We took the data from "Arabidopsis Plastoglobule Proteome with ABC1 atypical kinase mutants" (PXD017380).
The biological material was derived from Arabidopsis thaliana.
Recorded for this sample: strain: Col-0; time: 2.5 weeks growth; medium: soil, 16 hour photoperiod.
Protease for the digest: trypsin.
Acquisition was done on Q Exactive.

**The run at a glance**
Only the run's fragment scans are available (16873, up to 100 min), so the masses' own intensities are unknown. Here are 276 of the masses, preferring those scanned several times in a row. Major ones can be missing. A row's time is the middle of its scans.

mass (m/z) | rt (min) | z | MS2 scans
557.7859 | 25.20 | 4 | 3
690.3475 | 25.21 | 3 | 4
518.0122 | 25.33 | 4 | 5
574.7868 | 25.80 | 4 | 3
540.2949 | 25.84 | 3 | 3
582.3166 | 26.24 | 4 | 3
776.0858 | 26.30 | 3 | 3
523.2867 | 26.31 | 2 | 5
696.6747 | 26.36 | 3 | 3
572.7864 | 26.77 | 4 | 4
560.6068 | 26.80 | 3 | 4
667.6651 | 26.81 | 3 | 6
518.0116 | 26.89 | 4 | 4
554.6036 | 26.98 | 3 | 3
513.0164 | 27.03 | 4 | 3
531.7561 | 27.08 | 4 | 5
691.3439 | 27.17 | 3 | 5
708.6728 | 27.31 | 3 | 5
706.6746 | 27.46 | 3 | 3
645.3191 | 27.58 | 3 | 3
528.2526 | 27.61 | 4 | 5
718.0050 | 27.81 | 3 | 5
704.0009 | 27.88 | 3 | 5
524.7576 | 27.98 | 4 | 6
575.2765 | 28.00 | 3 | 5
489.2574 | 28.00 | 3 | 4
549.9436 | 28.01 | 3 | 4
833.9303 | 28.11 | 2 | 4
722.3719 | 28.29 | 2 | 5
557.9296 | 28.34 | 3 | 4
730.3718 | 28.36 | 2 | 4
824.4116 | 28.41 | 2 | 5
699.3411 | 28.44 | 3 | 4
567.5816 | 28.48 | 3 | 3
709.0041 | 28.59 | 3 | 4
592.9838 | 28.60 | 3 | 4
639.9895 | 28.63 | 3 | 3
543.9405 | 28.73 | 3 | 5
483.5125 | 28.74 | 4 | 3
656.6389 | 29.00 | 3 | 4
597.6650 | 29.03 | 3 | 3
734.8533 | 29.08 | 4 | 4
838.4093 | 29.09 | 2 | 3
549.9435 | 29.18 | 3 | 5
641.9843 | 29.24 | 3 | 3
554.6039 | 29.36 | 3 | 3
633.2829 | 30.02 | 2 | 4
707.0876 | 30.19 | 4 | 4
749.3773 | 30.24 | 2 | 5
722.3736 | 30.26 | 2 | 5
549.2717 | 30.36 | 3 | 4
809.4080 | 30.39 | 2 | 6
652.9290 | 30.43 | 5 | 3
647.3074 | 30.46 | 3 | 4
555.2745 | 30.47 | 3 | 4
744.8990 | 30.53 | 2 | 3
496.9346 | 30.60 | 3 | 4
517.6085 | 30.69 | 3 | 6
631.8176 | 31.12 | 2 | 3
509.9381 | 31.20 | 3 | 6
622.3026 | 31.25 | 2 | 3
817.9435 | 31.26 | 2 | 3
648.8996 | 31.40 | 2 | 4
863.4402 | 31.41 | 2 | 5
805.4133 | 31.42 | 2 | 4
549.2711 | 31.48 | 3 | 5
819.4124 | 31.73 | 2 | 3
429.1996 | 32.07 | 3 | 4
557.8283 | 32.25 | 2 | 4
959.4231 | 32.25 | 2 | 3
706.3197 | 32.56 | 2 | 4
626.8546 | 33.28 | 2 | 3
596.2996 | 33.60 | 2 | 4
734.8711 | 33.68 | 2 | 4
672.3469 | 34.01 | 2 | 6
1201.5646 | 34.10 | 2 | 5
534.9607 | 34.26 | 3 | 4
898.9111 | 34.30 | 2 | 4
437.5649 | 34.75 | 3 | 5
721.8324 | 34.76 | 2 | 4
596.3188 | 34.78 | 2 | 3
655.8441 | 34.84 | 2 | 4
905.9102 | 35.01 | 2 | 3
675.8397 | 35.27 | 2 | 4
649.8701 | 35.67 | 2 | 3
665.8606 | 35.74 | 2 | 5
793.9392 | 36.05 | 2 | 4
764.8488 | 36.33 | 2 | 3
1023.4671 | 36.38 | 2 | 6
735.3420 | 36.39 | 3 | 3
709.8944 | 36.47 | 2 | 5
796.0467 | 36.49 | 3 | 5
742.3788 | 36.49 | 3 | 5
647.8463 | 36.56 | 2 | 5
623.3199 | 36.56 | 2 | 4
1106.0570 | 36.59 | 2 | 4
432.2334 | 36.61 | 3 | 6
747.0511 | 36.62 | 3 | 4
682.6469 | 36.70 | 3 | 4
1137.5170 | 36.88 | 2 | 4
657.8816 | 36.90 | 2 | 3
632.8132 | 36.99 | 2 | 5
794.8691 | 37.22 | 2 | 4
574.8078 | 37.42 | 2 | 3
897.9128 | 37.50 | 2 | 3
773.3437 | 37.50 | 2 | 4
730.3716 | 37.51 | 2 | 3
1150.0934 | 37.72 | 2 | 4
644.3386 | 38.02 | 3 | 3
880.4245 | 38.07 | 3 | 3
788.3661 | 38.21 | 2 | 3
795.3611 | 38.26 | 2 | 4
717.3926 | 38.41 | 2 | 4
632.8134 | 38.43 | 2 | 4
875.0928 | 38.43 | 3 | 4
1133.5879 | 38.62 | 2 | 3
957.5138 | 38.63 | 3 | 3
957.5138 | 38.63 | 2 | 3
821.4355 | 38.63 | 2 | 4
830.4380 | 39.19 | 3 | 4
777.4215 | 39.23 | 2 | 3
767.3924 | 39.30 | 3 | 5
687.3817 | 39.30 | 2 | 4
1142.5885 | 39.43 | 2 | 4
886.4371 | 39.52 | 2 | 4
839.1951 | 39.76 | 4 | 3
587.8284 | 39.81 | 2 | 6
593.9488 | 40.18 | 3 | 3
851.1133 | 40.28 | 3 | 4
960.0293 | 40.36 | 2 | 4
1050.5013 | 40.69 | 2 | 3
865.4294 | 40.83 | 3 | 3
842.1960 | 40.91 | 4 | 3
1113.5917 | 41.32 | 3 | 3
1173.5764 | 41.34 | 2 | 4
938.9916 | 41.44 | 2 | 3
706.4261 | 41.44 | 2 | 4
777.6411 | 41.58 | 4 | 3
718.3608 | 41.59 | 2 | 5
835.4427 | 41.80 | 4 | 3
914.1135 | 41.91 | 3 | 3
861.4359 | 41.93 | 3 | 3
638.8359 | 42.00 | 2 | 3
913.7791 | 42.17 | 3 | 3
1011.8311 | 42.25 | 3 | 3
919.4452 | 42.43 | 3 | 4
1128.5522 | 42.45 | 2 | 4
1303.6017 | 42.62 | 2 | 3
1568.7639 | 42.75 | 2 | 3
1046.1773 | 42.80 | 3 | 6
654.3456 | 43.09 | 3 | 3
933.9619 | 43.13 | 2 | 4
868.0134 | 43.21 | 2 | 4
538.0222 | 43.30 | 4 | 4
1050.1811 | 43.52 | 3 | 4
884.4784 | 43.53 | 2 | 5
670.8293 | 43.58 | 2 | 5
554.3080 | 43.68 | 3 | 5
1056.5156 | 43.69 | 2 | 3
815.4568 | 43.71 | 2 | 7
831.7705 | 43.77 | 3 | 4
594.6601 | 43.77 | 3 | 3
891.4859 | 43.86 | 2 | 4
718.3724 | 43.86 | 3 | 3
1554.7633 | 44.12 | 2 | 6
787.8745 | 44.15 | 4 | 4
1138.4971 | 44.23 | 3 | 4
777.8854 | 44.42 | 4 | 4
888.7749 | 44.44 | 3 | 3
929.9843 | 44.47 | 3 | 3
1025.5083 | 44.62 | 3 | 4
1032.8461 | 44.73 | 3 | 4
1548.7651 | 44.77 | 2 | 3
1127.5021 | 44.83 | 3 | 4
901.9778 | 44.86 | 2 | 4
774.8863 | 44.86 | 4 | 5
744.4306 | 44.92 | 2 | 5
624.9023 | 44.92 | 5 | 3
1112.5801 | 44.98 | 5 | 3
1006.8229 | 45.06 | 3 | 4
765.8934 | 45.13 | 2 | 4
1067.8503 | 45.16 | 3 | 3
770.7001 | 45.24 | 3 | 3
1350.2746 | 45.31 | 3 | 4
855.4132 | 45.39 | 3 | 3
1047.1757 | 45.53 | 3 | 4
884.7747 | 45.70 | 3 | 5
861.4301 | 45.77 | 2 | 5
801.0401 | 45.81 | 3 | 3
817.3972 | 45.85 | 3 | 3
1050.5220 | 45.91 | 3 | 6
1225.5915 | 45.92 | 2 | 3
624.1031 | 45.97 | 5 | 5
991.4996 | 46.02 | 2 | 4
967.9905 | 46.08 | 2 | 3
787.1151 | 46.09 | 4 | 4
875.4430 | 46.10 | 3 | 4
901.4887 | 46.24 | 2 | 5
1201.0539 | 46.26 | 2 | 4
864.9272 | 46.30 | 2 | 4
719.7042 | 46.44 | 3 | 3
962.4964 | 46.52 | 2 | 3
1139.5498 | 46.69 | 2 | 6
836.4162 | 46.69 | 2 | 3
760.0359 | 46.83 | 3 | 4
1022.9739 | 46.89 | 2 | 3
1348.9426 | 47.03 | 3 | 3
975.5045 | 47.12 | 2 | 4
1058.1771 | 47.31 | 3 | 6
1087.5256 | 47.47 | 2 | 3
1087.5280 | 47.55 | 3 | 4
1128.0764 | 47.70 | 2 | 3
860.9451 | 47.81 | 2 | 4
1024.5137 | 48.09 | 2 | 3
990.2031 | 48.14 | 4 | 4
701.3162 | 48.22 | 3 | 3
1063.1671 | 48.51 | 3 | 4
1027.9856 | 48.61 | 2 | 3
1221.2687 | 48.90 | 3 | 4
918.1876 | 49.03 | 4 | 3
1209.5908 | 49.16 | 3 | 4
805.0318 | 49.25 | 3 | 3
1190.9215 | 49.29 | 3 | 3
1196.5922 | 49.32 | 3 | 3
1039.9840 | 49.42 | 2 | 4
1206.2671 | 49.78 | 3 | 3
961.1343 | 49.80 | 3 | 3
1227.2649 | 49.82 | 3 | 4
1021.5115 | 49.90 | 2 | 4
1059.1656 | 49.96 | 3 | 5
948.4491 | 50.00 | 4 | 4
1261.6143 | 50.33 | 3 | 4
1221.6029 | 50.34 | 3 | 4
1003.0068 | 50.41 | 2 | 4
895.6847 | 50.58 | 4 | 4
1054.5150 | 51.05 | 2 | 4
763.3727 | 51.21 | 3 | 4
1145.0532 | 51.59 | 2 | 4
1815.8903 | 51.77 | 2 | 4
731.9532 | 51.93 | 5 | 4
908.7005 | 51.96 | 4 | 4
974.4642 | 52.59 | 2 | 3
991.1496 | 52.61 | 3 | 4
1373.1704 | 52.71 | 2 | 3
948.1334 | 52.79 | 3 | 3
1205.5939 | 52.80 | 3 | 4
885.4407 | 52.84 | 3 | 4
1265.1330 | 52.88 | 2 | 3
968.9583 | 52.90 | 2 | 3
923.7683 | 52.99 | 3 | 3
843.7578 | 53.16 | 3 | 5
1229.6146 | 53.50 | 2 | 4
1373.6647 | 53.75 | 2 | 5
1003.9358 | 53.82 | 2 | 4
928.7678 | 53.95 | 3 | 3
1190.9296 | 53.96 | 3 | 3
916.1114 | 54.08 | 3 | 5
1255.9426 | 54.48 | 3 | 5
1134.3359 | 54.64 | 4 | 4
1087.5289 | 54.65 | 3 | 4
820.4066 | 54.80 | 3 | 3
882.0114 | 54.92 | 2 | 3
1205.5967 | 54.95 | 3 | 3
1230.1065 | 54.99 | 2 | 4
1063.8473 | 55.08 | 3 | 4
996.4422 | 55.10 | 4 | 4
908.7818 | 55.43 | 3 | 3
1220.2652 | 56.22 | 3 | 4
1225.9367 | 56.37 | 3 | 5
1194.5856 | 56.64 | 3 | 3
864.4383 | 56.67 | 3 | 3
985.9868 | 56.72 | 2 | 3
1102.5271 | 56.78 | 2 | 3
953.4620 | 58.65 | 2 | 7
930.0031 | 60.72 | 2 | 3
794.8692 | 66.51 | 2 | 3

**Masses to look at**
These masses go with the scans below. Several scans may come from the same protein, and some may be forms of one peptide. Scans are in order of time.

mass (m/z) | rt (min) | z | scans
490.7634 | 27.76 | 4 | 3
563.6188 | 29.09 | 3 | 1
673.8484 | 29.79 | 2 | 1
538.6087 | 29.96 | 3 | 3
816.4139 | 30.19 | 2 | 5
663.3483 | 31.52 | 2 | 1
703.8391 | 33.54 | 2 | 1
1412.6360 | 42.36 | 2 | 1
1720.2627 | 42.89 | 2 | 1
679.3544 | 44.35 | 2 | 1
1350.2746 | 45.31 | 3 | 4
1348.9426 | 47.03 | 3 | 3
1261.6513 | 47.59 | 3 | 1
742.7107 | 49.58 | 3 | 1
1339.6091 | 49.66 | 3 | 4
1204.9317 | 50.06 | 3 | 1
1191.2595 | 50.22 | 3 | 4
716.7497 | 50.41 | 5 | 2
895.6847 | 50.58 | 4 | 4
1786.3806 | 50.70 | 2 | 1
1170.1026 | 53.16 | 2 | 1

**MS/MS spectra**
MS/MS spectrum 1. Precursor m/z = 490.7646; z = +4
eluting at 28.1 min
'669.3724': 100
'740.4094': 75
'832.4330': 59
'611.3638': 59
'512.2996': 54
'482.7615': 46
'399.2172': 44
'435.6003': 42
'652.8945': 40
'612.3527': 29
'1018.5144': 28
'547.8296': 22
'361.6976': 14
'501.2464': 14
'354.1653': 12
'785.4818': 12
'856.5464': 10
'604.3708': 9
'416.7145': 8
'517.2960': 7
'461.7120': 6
Best hit: TVKSTPQSIWYGPDRPK - fairly high
From: Chlorophyll a-b binding protein 2.2, chloroplastic (LHCB2.2, Q9S7J7) (or a close relative)
Assignments:
669.3724 y6
832.4330 y7
399.2172 b4-NH3
612.3527 y5
1018.5144 y8
501.2464 y8-NH3^2+
416.7145 y7^2+
517.2960 b5

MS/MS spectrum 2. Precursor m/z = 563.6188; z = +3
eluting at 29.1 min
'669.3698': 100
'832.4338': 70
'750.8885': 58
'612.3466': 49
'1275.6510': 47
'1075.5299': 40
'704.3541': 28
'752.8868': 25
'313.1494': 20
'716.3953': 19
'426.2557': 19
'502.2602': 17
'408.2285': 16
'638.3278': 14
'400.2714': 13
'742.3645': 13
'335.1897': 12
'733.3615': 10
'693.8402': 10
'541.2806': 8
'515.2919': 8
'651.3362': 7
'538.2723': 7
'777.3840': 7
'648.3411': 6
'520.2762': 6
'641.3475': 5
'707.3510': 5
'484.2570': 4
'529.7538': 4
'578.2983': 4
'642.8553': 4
Best hit: no reliable match

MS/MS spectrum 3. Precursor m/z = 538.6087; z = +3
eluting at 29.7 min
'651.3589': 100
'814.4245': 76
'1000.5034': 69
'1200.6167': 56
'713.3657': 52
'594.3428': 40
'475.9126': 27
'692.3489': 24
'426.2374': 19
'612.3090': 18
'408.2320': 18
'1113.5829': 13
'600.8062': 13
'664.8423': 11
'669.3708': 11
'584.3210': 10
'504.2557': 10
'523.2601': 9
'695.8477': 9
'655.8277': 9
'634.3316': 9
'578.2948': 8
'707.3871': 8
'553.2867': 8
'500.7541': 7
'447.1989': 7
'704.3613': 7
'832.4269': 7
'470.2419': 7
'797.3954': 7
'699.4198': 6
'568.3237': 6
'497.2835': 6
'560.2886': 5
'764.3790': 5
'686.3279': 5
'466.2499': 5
Best hit: no confident match

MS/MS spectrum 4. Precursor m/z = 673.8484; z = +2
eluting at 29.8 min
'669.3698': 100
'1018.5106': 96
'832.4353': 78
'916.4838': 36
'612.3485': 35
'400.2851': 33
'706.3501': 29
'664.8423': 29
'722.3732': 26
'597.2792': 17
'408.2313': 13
Compared with scan 1, the neutral mass is about 613.35 Da lighter. Recurring here: scan 1's y5, y6, y7 and y8.
Best hit: QSIWYGPDRPK - fairly high
From: Chlorophyll a-b binding protein 2.2, chloroplastic (LHCB2.2, Q9S7J7) (or a close relative)
Assignments:
669.3698 y6
1018.5106 y8
832.4353 y7
612.3485 y5
664.8423 parent-H2O^2+

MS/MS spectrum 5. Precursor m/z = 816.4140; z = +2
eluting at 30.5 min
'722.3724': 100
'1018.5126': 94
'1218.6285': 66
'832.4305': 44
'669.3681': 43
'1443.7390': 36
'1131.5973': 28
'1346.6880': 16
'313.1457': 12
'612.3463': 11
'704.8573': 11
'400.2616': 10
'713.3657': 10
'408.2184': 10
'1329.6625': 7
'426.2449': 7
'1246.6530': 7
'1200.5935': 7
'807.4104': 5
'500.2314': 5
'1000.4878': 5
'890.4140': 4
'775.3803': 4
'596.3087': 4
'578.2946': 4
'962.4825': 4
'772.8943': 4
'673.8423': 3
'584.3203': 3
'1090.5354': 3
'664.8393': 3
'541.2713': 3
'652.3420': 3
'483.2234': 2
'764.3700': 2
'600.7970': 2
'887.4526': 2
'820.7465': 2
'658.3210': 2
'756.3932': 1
Compared with scan 4, this peptide measures about 285.13 Da heavier. Recurring here: that scan's y5, y6, y7 and y8.
Best hit: STPQSIWYGPDRPK - high
From: Chlorophyll a-b binding protein 2.2, chloroplastic (LHCB2.2, Q9S7J7) (or a close relative)
Assignments:
722.3724 y12^2+
1018.5126 y8
1218.6285 y10
832.4305 y7
669.3681 y6
1443.7390 y12
1131.5973 y9
1346.6880 y11
612.3463 y5
400.2616 y3
713.3657 y12-H2O^2+
1329.6625 y11-NH3
807.4104 parent-H2O^2+
775.3803 int PQSIWY
596.3087 b6-H2O
772.8943 y13^2+
673.8423 y11^2+
664.8393 y11-H2O^2+
652.3420 y6-NH3
483.2234 b5-H2O

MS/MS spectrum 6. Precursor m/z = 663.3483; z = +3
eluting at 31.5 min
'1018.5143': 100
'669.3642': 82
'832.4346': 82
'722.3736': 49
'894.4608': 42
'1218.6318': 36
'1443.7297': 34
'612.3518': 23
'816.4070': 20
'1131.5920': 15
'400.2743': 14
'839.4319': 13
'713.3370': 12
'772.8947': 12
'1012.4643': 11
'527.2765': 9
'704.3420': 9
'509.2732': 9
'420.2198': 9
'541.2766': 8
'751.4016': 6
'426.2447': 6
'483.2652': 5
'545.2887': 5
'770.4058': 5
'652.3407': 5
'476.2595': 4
Compared with scan 1, the neutral mass is about 27.99 Da heavier. Shared peaks include that scan's y5, y6, y7 and y8. Moved by the same mass: that scan's b5 to 545.2887.
Best hit: TVK[Formyl]STPQSIWYGPDRPK - medium; alternatively TVKS[Formyl]TPQSIWYGPDRPK - very low; alternatively [Formyl]-TVKSTPQSIWYGPDRPK - very low
From: Chlorophyll a-b binding protein 2.2, chloroplastic (LHCB2.2, Q9S7J7) (or a close relative)
Assignments for the leading candidate:
1018.5143 y8
669.3642 y6
832.4346 y7
722.3736 y12^2+
894.4608 y15^2+
1218.6318 y10
1443.7297 y12
612.3518 y5
816.4070 y14^2+
1131.5920 y9
400.2743 y3
839.4319 b8-H2O
772.8947 y13^2+
527.2765 b5-H2O
420.2198 b8-H2O^2+
545.2887 b5
770.4058 b7
652.3407 y6-NH3

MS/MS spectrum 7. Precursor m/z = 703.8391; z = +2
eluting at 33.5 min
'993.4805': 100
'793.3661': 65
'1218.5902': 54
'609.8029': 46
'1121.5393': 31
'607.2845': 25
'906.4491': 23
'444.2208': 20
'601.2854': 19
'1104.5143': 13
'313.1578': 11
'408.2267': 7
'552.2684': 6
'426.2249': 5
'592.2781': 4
Against scan 5, this peptide measures about 225.15 Da lighter. Moved by the same mass: that scan's y6 to 444.2208 (y4 here), y7 to 607.2845 (y5 here), y8 to 793.3661 (y6 here), y9 to 906.4491 (y7 here), y10 to 993.4805 (y8 here).
Best hit: STPQSIWYGPDR - high
From: Chlorophyll a-b binding protein 2.2, chloroplastic (LHCB2.2, Q9S7J7) (or a close relative)
Assignments:
993.4805 y8
793.3661 y6
1218.5902 y10
609.8029 y10^2+
1121.5393 y9
607.2845 y5
906.4491 y7
444.2208 y4
601.2854 y10-NH3^2+
1104.5143 y9-NH3
552.2684 y9-H2O^2+

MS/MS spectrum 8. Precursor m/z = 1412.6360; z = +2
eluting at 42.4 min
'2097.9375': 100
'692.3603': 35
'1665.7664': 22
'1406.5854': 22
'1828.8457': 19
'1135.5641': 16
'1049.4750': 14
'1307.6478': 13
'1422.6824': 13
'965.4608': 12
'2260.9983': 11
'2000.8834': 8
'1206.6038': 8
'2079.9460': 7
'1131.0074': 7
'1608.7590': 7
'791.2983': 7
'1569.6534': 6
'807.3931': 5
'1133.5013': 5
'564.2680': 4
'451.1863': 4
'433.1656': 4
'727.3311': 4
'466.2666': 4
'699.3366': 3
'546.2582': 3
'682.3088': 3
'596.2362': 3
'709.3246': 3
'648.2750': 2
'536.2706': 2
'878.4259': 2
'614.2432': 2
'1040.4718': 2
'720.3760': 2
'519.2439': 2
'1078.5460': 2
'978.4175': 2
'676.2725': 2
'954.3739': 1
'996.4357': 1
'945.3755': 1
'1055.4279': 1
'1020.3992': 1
Best hit: YLTGEYPGDYGWDTAGLSADPETFAK - high
From: Chlorophyll a-b binding protein 2.2, chloroplastic (LHCB2.2, Q9S7J7) (or a close relative)
Assignments:
2097.9375 y20
692.3603 y6
1665.7664 y16
1828.8457 y17
1135.5641 y11
1049.4750 y20^2+
1307.6478 y13
1422.6824 y14
965.4608 y9
2260.9983 y21
2000.8834 y19
1206.6038 y12
2079.9460 y20-H2O
1131.0074 y21^2+
1608.7590 y15
807.3931 y7
564.2680 b5
451.1863 int TGEY
727.3311 b6
466.2666 y4
699.3366 a6
546.2582 b5-H2O
709.3246 b6-H2O
536.2706 a5
878.4259 y8
1040.4718 y20-H2O^2+
1078.5460 y10
978.4175 b9-H2O
676.2725 int PGDYGW
996.4357 b9

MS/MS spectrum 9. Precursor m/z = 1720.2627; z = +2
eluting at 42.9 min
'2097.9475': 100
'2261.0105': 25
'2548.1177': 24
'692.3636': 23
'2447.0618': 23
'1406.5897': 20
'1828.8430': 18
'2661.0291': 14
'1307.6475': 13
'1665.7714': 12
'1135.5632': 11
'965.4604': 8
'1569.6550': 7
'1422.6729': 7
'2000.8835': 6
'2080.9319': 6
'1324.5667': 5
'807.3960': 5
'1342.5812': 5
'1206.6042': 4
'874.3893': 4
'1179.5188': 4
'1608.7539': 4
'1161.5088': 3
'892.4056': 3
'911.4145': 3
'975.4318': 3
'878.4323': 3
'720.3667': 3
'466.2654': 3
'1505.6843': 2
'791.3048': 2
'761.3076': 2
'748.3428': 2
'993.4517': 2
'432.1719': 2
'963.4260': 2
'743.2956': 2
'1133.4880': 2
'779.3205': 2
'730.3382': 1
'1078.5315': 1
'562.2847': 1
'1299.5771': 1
Against scan 8, the neutral mass is about 615.25 Da heavier. The peaks in common include scan 8's y13, y14, y15, y16, y17, y19, y20 and y21. Moved by the same mass: that scan's b5 to 1179.5188 (b11 here), b6 to 1342.5812 (b12 here).
Best hit: SENTPSYLTGEYPGDYGWDTAGLSADPETFAK - high
From: Chlorophyll a-b binding protein 2.2, chloroplastic (LHCB2.2, Q9S7J7) (or a close relative)
Assignments:
2097.9475 y20
2261.0105 y21
2548.1177 y24
692.3636 y6
2447.0618 y23
1828.8430 y17
1307.6475 y13
1665.7714 y16
1135.5632 y11
965.4604 y9
1422.6729 y14
2000.8835 y19
2080.9319 y20-NH3
1324.5667 b12-H2O
807.3960 y7
1342.5812 b12
1206.6042 y12
874.3893 b8-H2O
1179.5188 b11
1608.7539 y15
1161.5088 b11-H2O
892.4056 b8
975.4318 b9-H2O
878.4323 y8
466.2654 y4
761.3076 b7-H2O
993.4517 b9
432.1719 b4
963.4260 y18-H2O^2+
779.3205 b7
1078.5315 y10
562.2847 int PSYLT

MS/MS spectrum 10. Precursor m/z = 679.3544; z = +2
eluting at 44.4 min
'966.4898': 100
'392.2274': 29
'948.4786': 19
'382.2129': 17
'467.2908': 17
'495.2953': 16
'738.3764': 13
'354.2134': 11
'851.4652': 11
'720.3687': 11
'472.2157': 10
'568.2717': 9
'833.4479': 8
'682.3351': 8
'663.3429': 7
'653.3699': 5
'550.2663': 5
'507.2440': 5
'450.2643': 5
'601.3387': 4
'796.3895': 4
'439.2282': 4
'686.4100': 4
Best hit: IGGGPLGEGLDPLY - fairly high
From: Chlorophyll a-b binding protein 2.2, chloroplastic (LHCB2.2, Q9S7J7) (or a close relative)
Assignments:
966.4898 b11
948.4786 b11-H2O
382.2129 b5
495.2953 b6
738.3764 b9
354.2134 a5
851.4652 b10
720.3687 b9-H2O
833.4479 b10-H2O
663.3429 b8-H2O
507.2440 y4

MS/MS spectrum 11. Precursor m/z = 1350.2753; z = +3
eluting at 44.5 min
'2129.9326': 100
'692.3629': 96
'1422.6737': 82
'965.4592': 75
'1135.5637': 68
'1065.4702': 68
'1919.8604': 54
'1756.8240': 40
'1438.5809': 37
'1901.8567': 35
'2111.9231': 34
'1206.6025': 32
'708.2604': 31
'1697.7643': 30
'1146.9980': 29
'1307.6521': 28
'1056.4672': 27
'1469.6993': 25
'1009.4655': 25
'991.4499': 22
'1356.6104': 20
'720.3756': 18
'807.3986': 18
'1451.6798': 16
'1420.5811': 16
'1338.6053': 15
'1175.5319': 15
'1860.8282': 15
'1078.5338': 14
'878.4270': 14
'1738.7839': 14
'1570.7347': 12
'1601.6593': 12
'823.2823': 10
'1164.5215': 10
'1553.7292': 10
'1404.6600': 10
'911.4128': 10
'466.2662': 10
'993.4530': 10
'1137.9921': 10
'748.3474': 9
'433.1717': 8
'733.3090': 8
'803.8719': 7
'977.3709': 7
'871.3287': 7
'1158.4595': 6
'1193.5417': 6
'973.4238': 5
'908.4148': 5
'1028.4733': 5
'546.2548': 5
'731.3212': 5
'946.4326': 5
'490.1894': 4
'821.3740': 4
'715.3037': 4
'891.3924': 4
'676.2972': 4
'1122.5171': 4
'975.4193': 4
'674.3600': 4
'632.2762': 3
Compared with scan 9, this peptide measures about 609.29 Da heavier. Recurring here: scan 9's y6, y8, y9, y10, y11, y12, y13 and y14.
Best hit: YLGPFSENTPSYLTGEYPGDYGW[Dioxidation]DTAGLSADPETFAK - fairly high
From: Chlorophyll a-b binding protein 2.2, chloroplastic (LHCB2.2, Q9S7J7) (or a close relative)
Assignments:
2129.9326 y20
692.3629 y6
1422.6737 y14
965.4592 y9
1135.5637 y11
1065.4702 y20^2+
1919.8604 b17
1901.8567 b17-H2O
2111.9231 y20-H2O
1206.6025 y12
708.2604 int PGDYGW[Dioxidation]
1697.7643 y16
1146.9980 y21^2+
1307.6521 y13
1056.4672 y20-H2O^2+
1469.6993 b13
1009.4655 b9
991.4499 b9-H2O
1356.6104 b12
1451.6798 b13-H2O
1338.6053 b12-H2O
1175.5319 b11-H2O
1860.8282 y17
1078.5338 y10
878.4270 y8
1738.7839 b16-H2O
1570.7347 b14
1553.7292 b14-NH3
1404.6600 y14-H2O
466.2662 y4
1137.9921 y21-H2O^2+
433.1717 int YPGD
1193.5417 b11
908.4148 b8
546.2548 int PETFA
891.3924 b8-NH3
676.2972 int PFSENT

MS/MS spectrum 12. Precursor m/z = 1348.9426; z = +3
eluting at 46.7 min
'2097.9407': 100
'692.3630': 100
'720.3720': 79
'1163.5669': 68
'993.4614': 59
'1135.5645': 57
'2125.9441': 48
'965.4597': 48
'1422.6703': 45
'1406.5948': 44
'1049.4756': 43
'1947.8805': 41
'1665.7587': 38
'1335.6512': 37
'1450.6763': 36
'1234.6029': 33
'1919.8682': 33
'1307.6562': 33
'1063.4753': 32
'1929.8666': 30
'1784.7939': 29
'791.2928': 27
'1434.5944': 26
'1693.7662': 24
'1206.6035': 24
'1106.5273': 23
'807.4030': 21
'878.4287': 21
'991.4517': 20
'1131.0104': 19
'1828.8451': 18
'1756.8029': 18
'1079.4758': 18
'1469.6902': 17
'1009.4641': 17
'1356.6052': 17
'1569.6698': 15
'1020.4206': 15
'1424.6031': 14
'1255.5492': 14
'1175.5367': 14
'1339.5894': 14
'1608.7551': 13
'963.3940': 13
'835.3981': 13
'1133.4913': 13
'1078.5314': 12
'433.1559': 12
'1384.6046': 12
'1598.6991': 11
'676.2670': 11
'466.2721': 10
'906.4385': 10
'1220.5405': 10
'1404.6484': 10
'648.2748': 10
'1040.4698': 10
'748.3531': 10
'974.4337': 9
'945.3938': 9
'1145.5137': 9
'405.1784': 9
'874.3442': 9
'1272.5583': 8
Best hit: none found

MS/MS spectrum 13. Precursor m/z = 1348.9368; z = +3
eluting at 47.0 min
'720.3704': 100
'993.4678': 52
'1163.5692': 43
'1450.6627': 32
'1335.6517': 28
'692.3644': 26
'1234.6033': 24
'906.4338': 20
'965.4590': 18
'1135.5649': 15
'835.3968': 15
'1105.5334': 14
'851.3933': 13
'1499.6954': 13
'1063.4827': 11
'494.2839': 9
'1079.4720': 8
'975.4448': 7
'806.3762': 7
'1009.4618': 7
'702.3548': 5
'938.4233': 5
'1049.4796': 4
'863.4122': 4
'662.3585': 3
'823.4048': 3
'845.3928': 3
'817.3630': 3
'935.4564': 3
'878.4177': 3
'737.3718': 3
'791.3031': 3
Best hit: YLGPFSENTPSYLTGEYPGDYGWDTAGLSADPET[Formyl]FAK - very low
From: Chlorophyll a-b binding protein 2.2, chloroplastic (LHCB2.2, Q9S7J7) (or a close relative), if the peptide is right
Assignments:
720.3704 y6
993.4678 y9
1163.5692 y11
1450.6627 y14
1335.6517 y13
1234.6033 y12
906.4338 y8
835.3968 y7
1063.4827 y20^2+
975.4448 y9-H2O
1009.4618 b9
702.3548 y6-H2O
817.3630 y7-H2O

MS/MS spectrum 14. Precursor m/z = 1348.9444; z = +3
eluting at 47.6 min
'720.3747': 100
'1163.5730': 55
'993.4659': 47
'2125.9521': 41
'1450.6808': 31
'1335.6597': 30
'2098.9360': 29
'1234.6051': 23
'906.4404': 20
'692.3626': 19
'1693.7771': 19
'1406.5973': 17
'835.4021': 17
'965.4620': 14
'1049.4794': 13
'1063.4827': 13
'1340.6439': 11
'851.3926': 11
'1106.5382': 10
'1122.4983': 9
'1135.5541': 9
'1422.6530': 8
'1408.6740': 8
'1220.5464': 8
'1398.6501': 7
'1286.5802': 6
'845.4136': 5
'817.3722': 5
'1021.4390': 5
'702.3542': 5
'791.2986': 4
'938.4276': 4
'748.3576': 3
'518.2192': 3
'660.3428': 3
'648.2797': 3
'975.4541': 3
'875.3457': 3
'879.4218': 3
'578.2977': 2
Best hit: YLGPFSENTPSYLTGEYPGDYGWDTAGLSADPET[Formyl]FAK - very low
From: Chlorophyll a-b binding protein 2.2, chloroplastic (LHCB2.2, Q9S7J7) (or a close relative), if the peptide is right
Assignments:
720.3747 y6
1163.5730 y11
993.4659 y9
2125.9521 y20
1450.6808 y14
1335.6597 y13
1234.6051 y12
906.4404 y8
1693.7771 y16
835.4021 y7
1063.4827 y20^2+
1106.5382 y10
817.3722 y7-H2O
702.3542 y6-H2O
975.4541 y9-H2O
578.2977 b5

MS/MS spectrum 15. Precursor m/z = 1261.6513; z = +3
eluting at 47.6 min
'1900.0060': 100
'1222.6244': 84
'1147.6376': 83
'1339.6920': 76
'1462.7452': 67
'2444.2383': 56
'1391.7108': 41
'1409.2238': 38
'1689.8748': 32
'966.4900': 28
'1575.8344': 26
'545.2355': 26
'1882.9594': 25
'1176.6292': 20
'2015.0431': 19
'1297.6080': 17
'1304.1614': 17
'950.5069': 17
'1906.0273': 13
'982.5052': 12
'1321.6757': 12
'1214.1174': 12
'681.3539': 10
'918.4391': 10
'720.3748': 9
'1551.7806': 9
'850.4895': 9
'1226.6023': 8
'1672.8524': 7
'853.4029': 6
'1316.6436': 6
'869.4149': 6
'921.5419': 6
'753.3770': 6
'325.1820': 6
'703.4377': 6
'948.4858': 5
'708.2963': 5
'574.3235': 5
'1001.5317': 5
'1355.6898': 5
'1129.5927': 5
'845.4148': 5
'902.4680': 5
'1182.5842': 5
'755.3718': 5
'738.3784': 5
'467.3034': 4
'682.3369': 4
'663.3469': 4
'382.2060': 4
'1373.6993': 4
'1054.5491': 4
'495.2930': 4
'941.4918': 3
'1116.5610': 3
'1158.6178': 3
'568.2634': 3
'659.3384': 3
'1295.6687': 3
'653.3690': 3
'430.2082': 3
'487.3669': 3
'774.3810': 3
Relative to scan 10, this peptide measures about 2425.24 Da heavier. The peaks in common include scan 10's b5, b6, b9 and b11.
Best hit: IGGGPLGEGLDPLYPGGAFDPLNLAEDPEAFSELKVK - high
From: Chlorophyll a-b binding protein 2.2, chloroplastic (LHCB2.2, Q9S7J7) (or a close relative)
Assignments:
1900.0060 y17
1222.6244 y23^2+
1147.6376 y10
1339.6920 b14
1462.7452 y13
2444.2383 y23
1391.7108 y12
1409.2238 y26^2+
1689.8748 y15
966.4900 b11
1575.8344 y14
545.2355 int PGGAFD
1176.6292 b13
2015.0431 y18
1304.1614 y24^2+
950.5069 y17^2+
1321.6757 b14-H2O
1214.1174 y23-NH3^2+
681.3539 b8
720.3748 b9-H2O
1551.7806 y29^2+
1672.8524 y15-NH3
921.5419 y8
703.4377 y6
948.4858 b11-H2O
574.3235 y10^2+
738.3784 b9
663.3469 b8-H2O
382.2060 b5
1373.6993 y12-H2O
495.2930 b6
1158.6178 b13-H2O
430.2082 int PGGAF
487.3669 y4

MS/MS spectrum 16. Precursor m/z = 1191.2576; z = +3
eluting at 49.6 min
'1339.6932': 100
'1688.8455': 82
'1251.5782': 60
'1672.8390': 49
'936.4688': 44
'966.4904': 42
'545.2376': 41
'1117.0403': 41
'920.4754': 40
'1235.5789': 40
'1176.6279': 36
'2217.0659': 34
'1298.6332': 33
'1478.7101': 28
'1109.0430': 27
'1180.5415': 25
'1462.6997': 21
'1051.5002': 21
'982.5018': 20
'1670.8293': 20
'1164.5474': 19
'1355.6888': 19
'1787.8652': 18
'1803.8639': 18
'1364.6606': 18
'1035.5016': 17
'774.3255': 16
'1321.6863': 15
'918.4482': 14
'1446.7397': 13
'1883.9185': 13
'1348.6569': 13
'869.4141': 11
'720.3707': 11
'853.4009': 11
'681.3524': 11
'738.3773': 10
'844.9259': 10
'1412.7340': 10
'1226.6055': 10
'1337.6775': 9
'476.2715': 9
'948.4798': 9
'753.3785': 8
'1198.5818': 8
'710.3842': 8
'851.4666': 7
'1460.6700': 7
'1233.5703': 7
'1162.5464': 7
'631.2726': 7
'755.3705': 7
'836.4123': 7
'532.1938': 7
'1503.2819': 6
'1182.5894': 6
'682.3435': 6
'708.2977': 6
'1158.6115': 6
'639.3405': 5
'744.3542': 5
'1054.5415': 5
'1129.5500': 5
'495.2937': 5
Best hit: none found

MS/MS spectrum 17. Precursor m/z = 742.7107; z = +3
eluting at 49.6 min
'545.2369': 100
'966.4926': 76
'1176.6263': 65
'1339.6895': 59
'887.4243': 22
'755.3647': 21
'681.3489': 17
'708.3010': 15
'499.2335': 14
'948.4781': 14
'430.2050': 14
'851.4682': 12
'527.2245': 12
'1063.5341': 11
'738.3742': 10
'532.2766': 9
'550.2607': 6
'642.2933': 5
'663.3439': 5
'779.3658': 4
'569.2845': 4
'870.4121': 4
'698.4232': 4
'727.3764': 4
Against scan 10, this peptide measures about 868.42 Da heavier. Shared peaks include scan 10's b9, b10 and b11.
Best hit: IGGGPLGEGLDPLYPGGAFDPLN - fairly high
From: Chlorophyll a-b binding protein 2.2, chloroplastic (LHCB2.2, Q9S7J7) (or a close relative)
Assignments:
545.2369 int PGGAFD
966.4926 b11
1176.6263 b13
1339.6895 b14
887.4243 y9
681.3489 b8
948.4781 b11-H2O
430.2050 int PGGAF
851.4682 b10
1063.5341 b12
738.3742 b9
663.3439 b8-H2O
870.4121 y9-NH3

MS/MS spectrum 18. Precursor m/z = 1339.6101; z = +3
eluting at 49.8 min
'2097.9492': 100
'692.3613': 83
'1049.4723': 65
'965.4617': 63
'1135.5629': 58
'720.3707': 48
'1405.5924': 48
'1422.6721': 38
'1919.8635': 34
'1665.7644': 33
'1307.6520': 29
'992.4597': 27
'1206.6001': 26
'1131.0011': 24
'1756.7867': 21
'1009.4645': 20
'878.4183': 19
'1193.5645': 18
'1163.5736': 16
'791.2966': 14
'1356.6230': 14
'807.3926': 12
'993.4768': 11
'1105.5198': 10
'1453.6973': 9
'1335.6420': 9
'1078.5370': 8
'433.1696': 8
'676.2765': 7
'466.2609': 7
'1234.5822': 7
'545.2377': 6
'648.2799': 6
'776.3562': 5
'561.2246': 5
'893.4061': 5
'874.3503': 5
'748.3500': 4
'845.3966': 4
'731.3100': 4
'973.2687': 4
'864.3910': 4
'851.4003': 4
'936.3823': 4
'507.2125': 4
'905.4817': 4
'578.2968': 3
Against scan 11, this peptide measures about 32.00 Da lighter. The peaks in common include that scan's y6, y8, y9, y10, y11, y12, y13 and y14. Moved by the same mass, divided by the ion's charge: that scan's y16 to 1665.7644, y20 to 2097.9492, y20^2+ to 1049.4723, y21^2+ to 1131.0011.
Best hit: YLGPFSENTPSYLTGEYPGDYGWDTAGLSADPETFAK - fairly high
From: Chlorophyll a-b binding protein 2.2, chloroplastic (LHCB2.2, Q9S7J7) (or a close relative)
Assignments:
2097.9492 y20
692.3613 y6
1049.4723 y20^2+
965.4617 y9
1135.5629 y11
1422.6721 y14
1919.8635 b17
1665.7644 y16
1307.6520 y13
1206.6001 y12
1131.0011 y21^2+
1756.7867 b16
1009.4645 b9
878.4183 y8
1193.5645 b11
1356.6230 b12
807.3926 y7
1078.5370 y10
433.1696 int YPGD
676.2765 int PGDYGW
466.2609 y4
776.3562 b7-H2O
578.2968 b5

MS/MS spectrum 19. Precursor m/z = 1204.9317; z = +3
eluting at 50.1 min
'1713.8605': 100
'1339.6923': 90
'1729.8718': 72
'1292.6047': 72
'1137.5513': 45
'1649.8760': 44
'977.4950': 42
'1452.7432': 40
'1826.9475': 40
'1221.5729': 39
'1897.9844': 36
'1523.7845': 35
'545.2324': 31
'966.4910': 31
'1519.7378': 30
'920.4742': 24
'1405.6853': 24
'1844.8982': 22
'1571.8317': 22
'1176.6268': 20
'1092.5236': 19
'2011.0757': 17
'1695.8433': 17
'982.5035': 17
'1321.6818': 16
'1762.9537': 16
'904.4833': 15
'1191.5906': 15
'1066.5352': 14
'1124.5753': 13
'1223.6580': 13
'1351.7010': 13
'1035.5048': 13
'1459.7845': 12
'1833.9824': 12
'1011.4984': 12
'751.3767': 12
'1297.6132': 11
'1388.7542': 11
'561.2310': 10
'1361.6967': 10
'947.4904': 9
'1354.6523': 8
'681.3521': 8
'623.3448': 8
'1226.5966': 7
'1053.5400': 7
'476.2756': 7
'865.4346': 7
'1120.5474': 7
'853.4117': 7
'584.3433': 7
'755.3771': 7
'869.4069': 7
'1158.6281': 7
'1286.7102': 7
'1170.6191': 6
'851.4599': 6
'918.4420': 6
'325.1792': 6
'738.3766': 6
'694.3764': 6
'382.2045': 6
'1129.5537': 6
Relative to scan 15, this peptide measures about 170.16 Da lighter. Recurring here: that scan's b5, b8, b9, b11, b13 and b14. Moved by the same mass: scan 15's y10 to 977.4950 (y8 here), y12 to 1221.5729 (y10 here), y13 to 1292.6047 (y11 here), y14 to 1405.6853 (y12 here), y15 to 1519.7378 (y13 here).
Best hit: IGGGPLGEGLDPLYPGGAFDPLNLAEDPE[Carbamidomethyl]AFSELK - low; alternatively IGGGPLGEGLDPLYPGGAFDPLNLAE[Carbamidomethyl]DPEAFSELK - very low; alternatively IGGGPLGEGLDPLYPGGAFDPLNLAED[Carbamidomethyl]PEAFSELK - very low
From: Chlorophyll a-b binding protein 2.2, chloroplastic (LHCB2.2, Q9S7J7) (or a close relative), if the peptide is right
Assignments for the leading candidate:
1339.6923 b14
1729.8718 y15
1292.6047 y11
1137.5513 y21^2+
977.4950 y8
1221.5729 y10
545.2324 int PGGAFD
966.4910 b11
1519.7378 y13
1405.6853 y12
1844.8982 y16
1176.6268 b13
1092.5236 y9
1321.6818 b14-H2O
681.3521 b8
623.3448 y5
476.2756 y4
865.4346 y15^2+
1158.6281 b13-H2O
851.4599 b10
738.3766 b9
694.3764 y6
382.2045 b5

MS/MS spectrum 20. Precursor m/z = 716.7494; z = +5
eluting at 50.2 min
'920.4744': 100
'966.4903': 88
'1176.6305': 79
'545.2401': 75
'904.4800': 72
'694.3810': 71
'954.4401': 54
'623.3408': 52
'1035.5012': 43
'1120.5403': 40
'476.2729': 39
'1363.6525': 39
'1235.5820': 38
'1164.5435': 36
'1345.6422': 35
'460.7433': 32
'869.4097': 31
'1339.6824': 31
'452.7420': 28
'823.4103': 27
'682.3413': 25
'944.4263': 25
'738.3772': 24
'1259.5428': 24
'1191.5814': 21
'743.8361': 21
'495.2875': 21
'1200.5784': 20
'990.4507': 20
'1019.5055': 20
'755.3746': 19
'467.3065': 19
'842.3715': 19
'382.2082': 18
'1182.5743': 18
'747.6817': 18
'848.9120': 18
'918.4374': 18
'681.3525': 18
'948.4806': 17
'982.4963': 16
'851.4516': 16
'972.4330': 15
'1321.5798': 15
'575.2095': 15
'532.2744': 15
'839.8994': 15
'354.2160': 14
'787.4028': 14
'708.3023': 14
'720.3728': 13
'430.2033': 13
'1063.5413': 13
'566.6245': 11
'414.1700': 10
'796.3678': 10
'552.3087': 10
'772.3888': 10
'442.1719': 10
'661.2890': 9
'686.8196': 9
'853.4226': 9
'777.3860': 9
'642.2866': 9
Compared with scan 15, this peptide measures about 203.22 Da lighter. The peaks in common include scan 15's b5, b6, b8, b9, b11, b13 and b14. Moved by the same mass, divided by the ion's charge: that scan's y13 to 1259.5428 (y11 here), y17^2+ to 848.9120 (y15^2+ here).
Best hit: IGGGPLGEGLDPLYPGGAFDPLNLAEDPEAFSELK and an aluminium ion in place of three protons (+23.958 Da), position not fixed by the fragments - fairly high
From: Chlorophyll a-b binding protein 2.2, chloroplastic (LHCB2.2, Q9S7J7) (or a close relative)
Assignments:
920.4744 y8
966.4903 b11
1176.6305 b13
545.2401 int PGGAFD
694.3810 y6
623.3408 y5
1035.5012 y9
476.2729 y4
460.7433 y8^2+
1339.6824 b14
823.4103 y7
738.3772 b9
1259.5428 y11
743.8361 y13^2+
495.2875 b6
382.2082 b5
848.9120 y15^2+
681.3525 b8
948.4806 b11-H2O
851.4516 b10
839.8994 y15-H2O^2+
354.2160 a5
720.3728 b9-H2O
1063.5413 b12
552.3087 b7
686.8196 y12^2+

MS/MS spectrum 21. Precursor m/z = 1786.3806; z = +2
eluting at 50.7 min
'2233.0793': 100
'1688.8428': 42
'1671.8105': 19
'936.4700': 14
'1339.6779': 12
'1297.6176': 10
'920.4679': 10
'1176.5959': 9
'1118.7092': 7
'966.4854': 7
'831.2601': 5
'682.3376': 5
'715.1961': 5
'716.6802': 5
Best hit: IGGGPLGEGLDPLYPGGAFDPLNLAEDP[Oxidation]EAFSELK - very low
From: Chlorophyll a-b binding protein 2.2, chloroplastic (LHCB2.2, Q9S7J7) (or a close relative), if the peptide is right
Assignments:
2233.0793 y21
1688.8428 y15
1671.8105 y15-NH3
936.4700 y8
1339.6779 b14
966.4854 b11

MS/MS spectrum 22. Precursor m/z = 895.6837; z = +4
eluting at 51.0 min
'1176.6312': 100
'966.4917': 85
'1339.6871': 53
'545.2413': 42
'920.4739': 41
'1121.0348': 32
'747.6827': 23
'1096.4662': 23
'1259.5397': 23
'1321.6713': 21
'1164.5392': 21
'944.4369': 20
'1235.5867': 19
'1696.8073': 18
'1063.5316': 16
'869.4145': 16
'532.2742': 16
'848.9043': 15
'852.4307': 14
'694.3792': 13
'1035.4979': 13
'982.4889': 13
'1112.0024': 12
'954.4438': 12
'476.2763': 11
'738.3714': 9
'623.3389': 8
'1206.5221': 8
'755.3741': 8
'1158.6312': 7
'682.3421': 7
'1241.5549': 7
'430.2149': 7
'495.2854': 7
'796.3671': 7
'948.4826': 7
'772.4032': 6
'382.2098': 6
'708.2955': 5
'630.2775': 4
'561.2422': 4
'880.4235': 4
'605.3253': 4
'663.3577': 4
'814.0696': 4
Best hit: IGGGPLGEGLDPLYPGGAFDPLNLAEDPEAFSELK with an aluminium ion in place of three protons (+23.958 Da); the site is not settled - low
From: Chlorophyll a-b binding protein 2.2, chloroplastic (LHCB2.2, Q9S7J7) (or a close relative), if the peptide is right
Assignments:
1176.6312 b13
966.4917 b11
1339.6871 b14
920.4739 y8
1121.0348 y21^2+
1259.5397 y11
1321.6713 b14-H2O
1696.8073 y15
1063.5316 b12
848.9043 y15^2+
694.3792 y6
1035.4979 y9
1112.0024 y21-H2O^2+
476.2763 y4
738.3714 b9
623.3389 y5
1158.6312 b13-H2O
495.2854 b6
948.4826 b11-H2O
382.2098 b5
630.2775 y11^2+
605.3253 y5-H2O
663.3577 b8-H2O

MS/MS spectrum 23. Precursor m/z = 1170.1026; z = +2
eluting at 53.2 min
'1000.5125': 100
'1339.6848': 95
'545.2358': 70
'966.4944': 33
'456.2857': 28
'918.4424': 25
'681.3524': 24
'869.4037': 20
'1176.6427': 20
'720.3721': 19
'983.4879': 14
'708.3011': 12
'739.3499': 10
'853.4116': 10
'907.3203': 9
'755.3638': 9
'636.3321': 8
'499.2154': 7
Against scan 17, this peptide measures about 113.08 Da heavier. Shared peaks include scan 17's b8, b11, b13 and b14. Shifted by that mass: that scan's y9 to 1000.5125 (y10 here).
Best hit: IGGGPLGEGLDPLYPGGAFDPLNL - low
From: Chlorophyll a-b binding protein 2.2, chloroplastic (LHCB2.2, Q9S7J7) (or a close relative), if the peptide is right
Assignments:
1000.5125 y10
1339.6848 b14
545.2358 int PGGAFD
966.4944 b11
456.2857 y4
681.3524 b8
1176.6427 b13
720.3721 b9-H2O
983.4879 y10-NH3

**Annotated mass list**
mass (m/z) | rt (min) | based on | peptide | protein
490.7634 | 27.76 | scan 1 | TVKSTPQSIWYGPDRPK | LHCB2.2 (or a close relative)
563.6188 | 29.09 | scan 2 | not assigned | -
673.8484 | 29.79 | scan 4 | QSIWYGPDRPK | LHCB2.2 (or a close relative)
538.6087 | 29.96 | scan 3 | not assigned | -
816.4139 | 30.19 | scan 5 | STPQSIWYGPDRPK | LHCB2.2 (or a close relative)
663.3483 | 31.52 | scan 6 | TVK[Formyl]STPQSIWYGPDRPK (site uncertain) | LHCB2.2 (or a close relative)
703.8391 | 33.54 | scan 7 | STPQSIWYGPDR | LHCB2.2 (or a close relative)
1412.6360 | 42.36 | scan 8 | YLTGEYPGDYGWDTAGLSADPETFAK | LHCB2.2 (or a close relative)
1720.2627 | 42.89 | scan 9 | SENTPSYLTGEYPGDYGWDTAGLSADPETFAK | LHCB2.2 (or a close relative)
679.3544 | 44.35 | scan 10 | IGGGPLGEGLDPLY | LHCB2.2 (or a close relative)
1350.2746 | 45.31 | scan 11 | YLGPFSENTPSYLTGEYPGDYGW[Dioxidation]DTAGLSADPETFAK | LHCB2.2 (or a close relative)
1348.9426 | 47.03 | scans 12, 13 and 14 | YLGPFSENTPSYLTGEYPGDYGWDTAGLSADPET[Formyl]FAK (only a guess) | LHCB2.2 (or a close relative), if the peptide is right
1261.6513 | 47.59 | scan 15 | IGGGPLGEGLDPLYPGGAFDPLNLAEDPEAFSELKVK | LHCB2.2 (or a close relative)
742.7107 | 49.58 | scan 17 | IGGGPLGEGLDPLYPGGAFDPLN | LHCB2.2 (or a close relative)
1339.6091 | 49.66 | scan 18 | YLGPFSENTPSYLTGEYPGDYGWDTAGLSADPETFAK | LHCB2.2 (or a close relative)
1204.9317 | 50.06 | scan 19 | IGGGPLGEGLDPLYPGGAFDPLNLAEDPE[Carbamidomethyl]AFSELK (uncertain) | LHCB2.2 (or a close relative), if the peptide is right
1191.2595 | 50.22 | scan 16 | not assigned | -
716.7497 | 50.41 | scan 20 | IGGGPLGEGLDPLYPGGAFDPLNLAEDPEAFSELK + an aluminium ion in place of three protons (+23.958 Da) (site open) | LHCB2.2 (or a close relative)
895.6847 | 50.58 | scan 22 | IGGGPLGEGLDPLYPGGAFDPLNLAEDPEAFSELK with an aluminium ion in place of three protons (+23.958 Da) (unlocalised) (only a guess) | LHCB2.2 (or a close relative), if the peptide is right
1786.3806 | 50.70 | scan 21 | IGGGPLGEGLDPLYPGGAFDPLNLAEDP[Oxidation]EAFSELK (only a guess) | LHCB2.2 (or a close relative), if the peptide is right
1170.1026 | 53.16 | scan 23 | IGGGPLGEGLDPLYPGGAFDPLNL (uncertain) | LHCB2.2 (or a close relative), if the peptide is right

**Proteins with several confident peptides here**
- Scans 1, 4, 5, 6, 7, 8, 9, 10, 11, 15, 17, 18 and 20: 11 peptides of Chlorophyll a-b binding protein 2.2, chloroplastic (LHCB2.2, Q9S7J7). These scans cover residues 40-93 and 176-212 of its 265 residues. Each could also come from a close relative. Scans 13, 14, 19, 21, 22 and 23 may belong here too.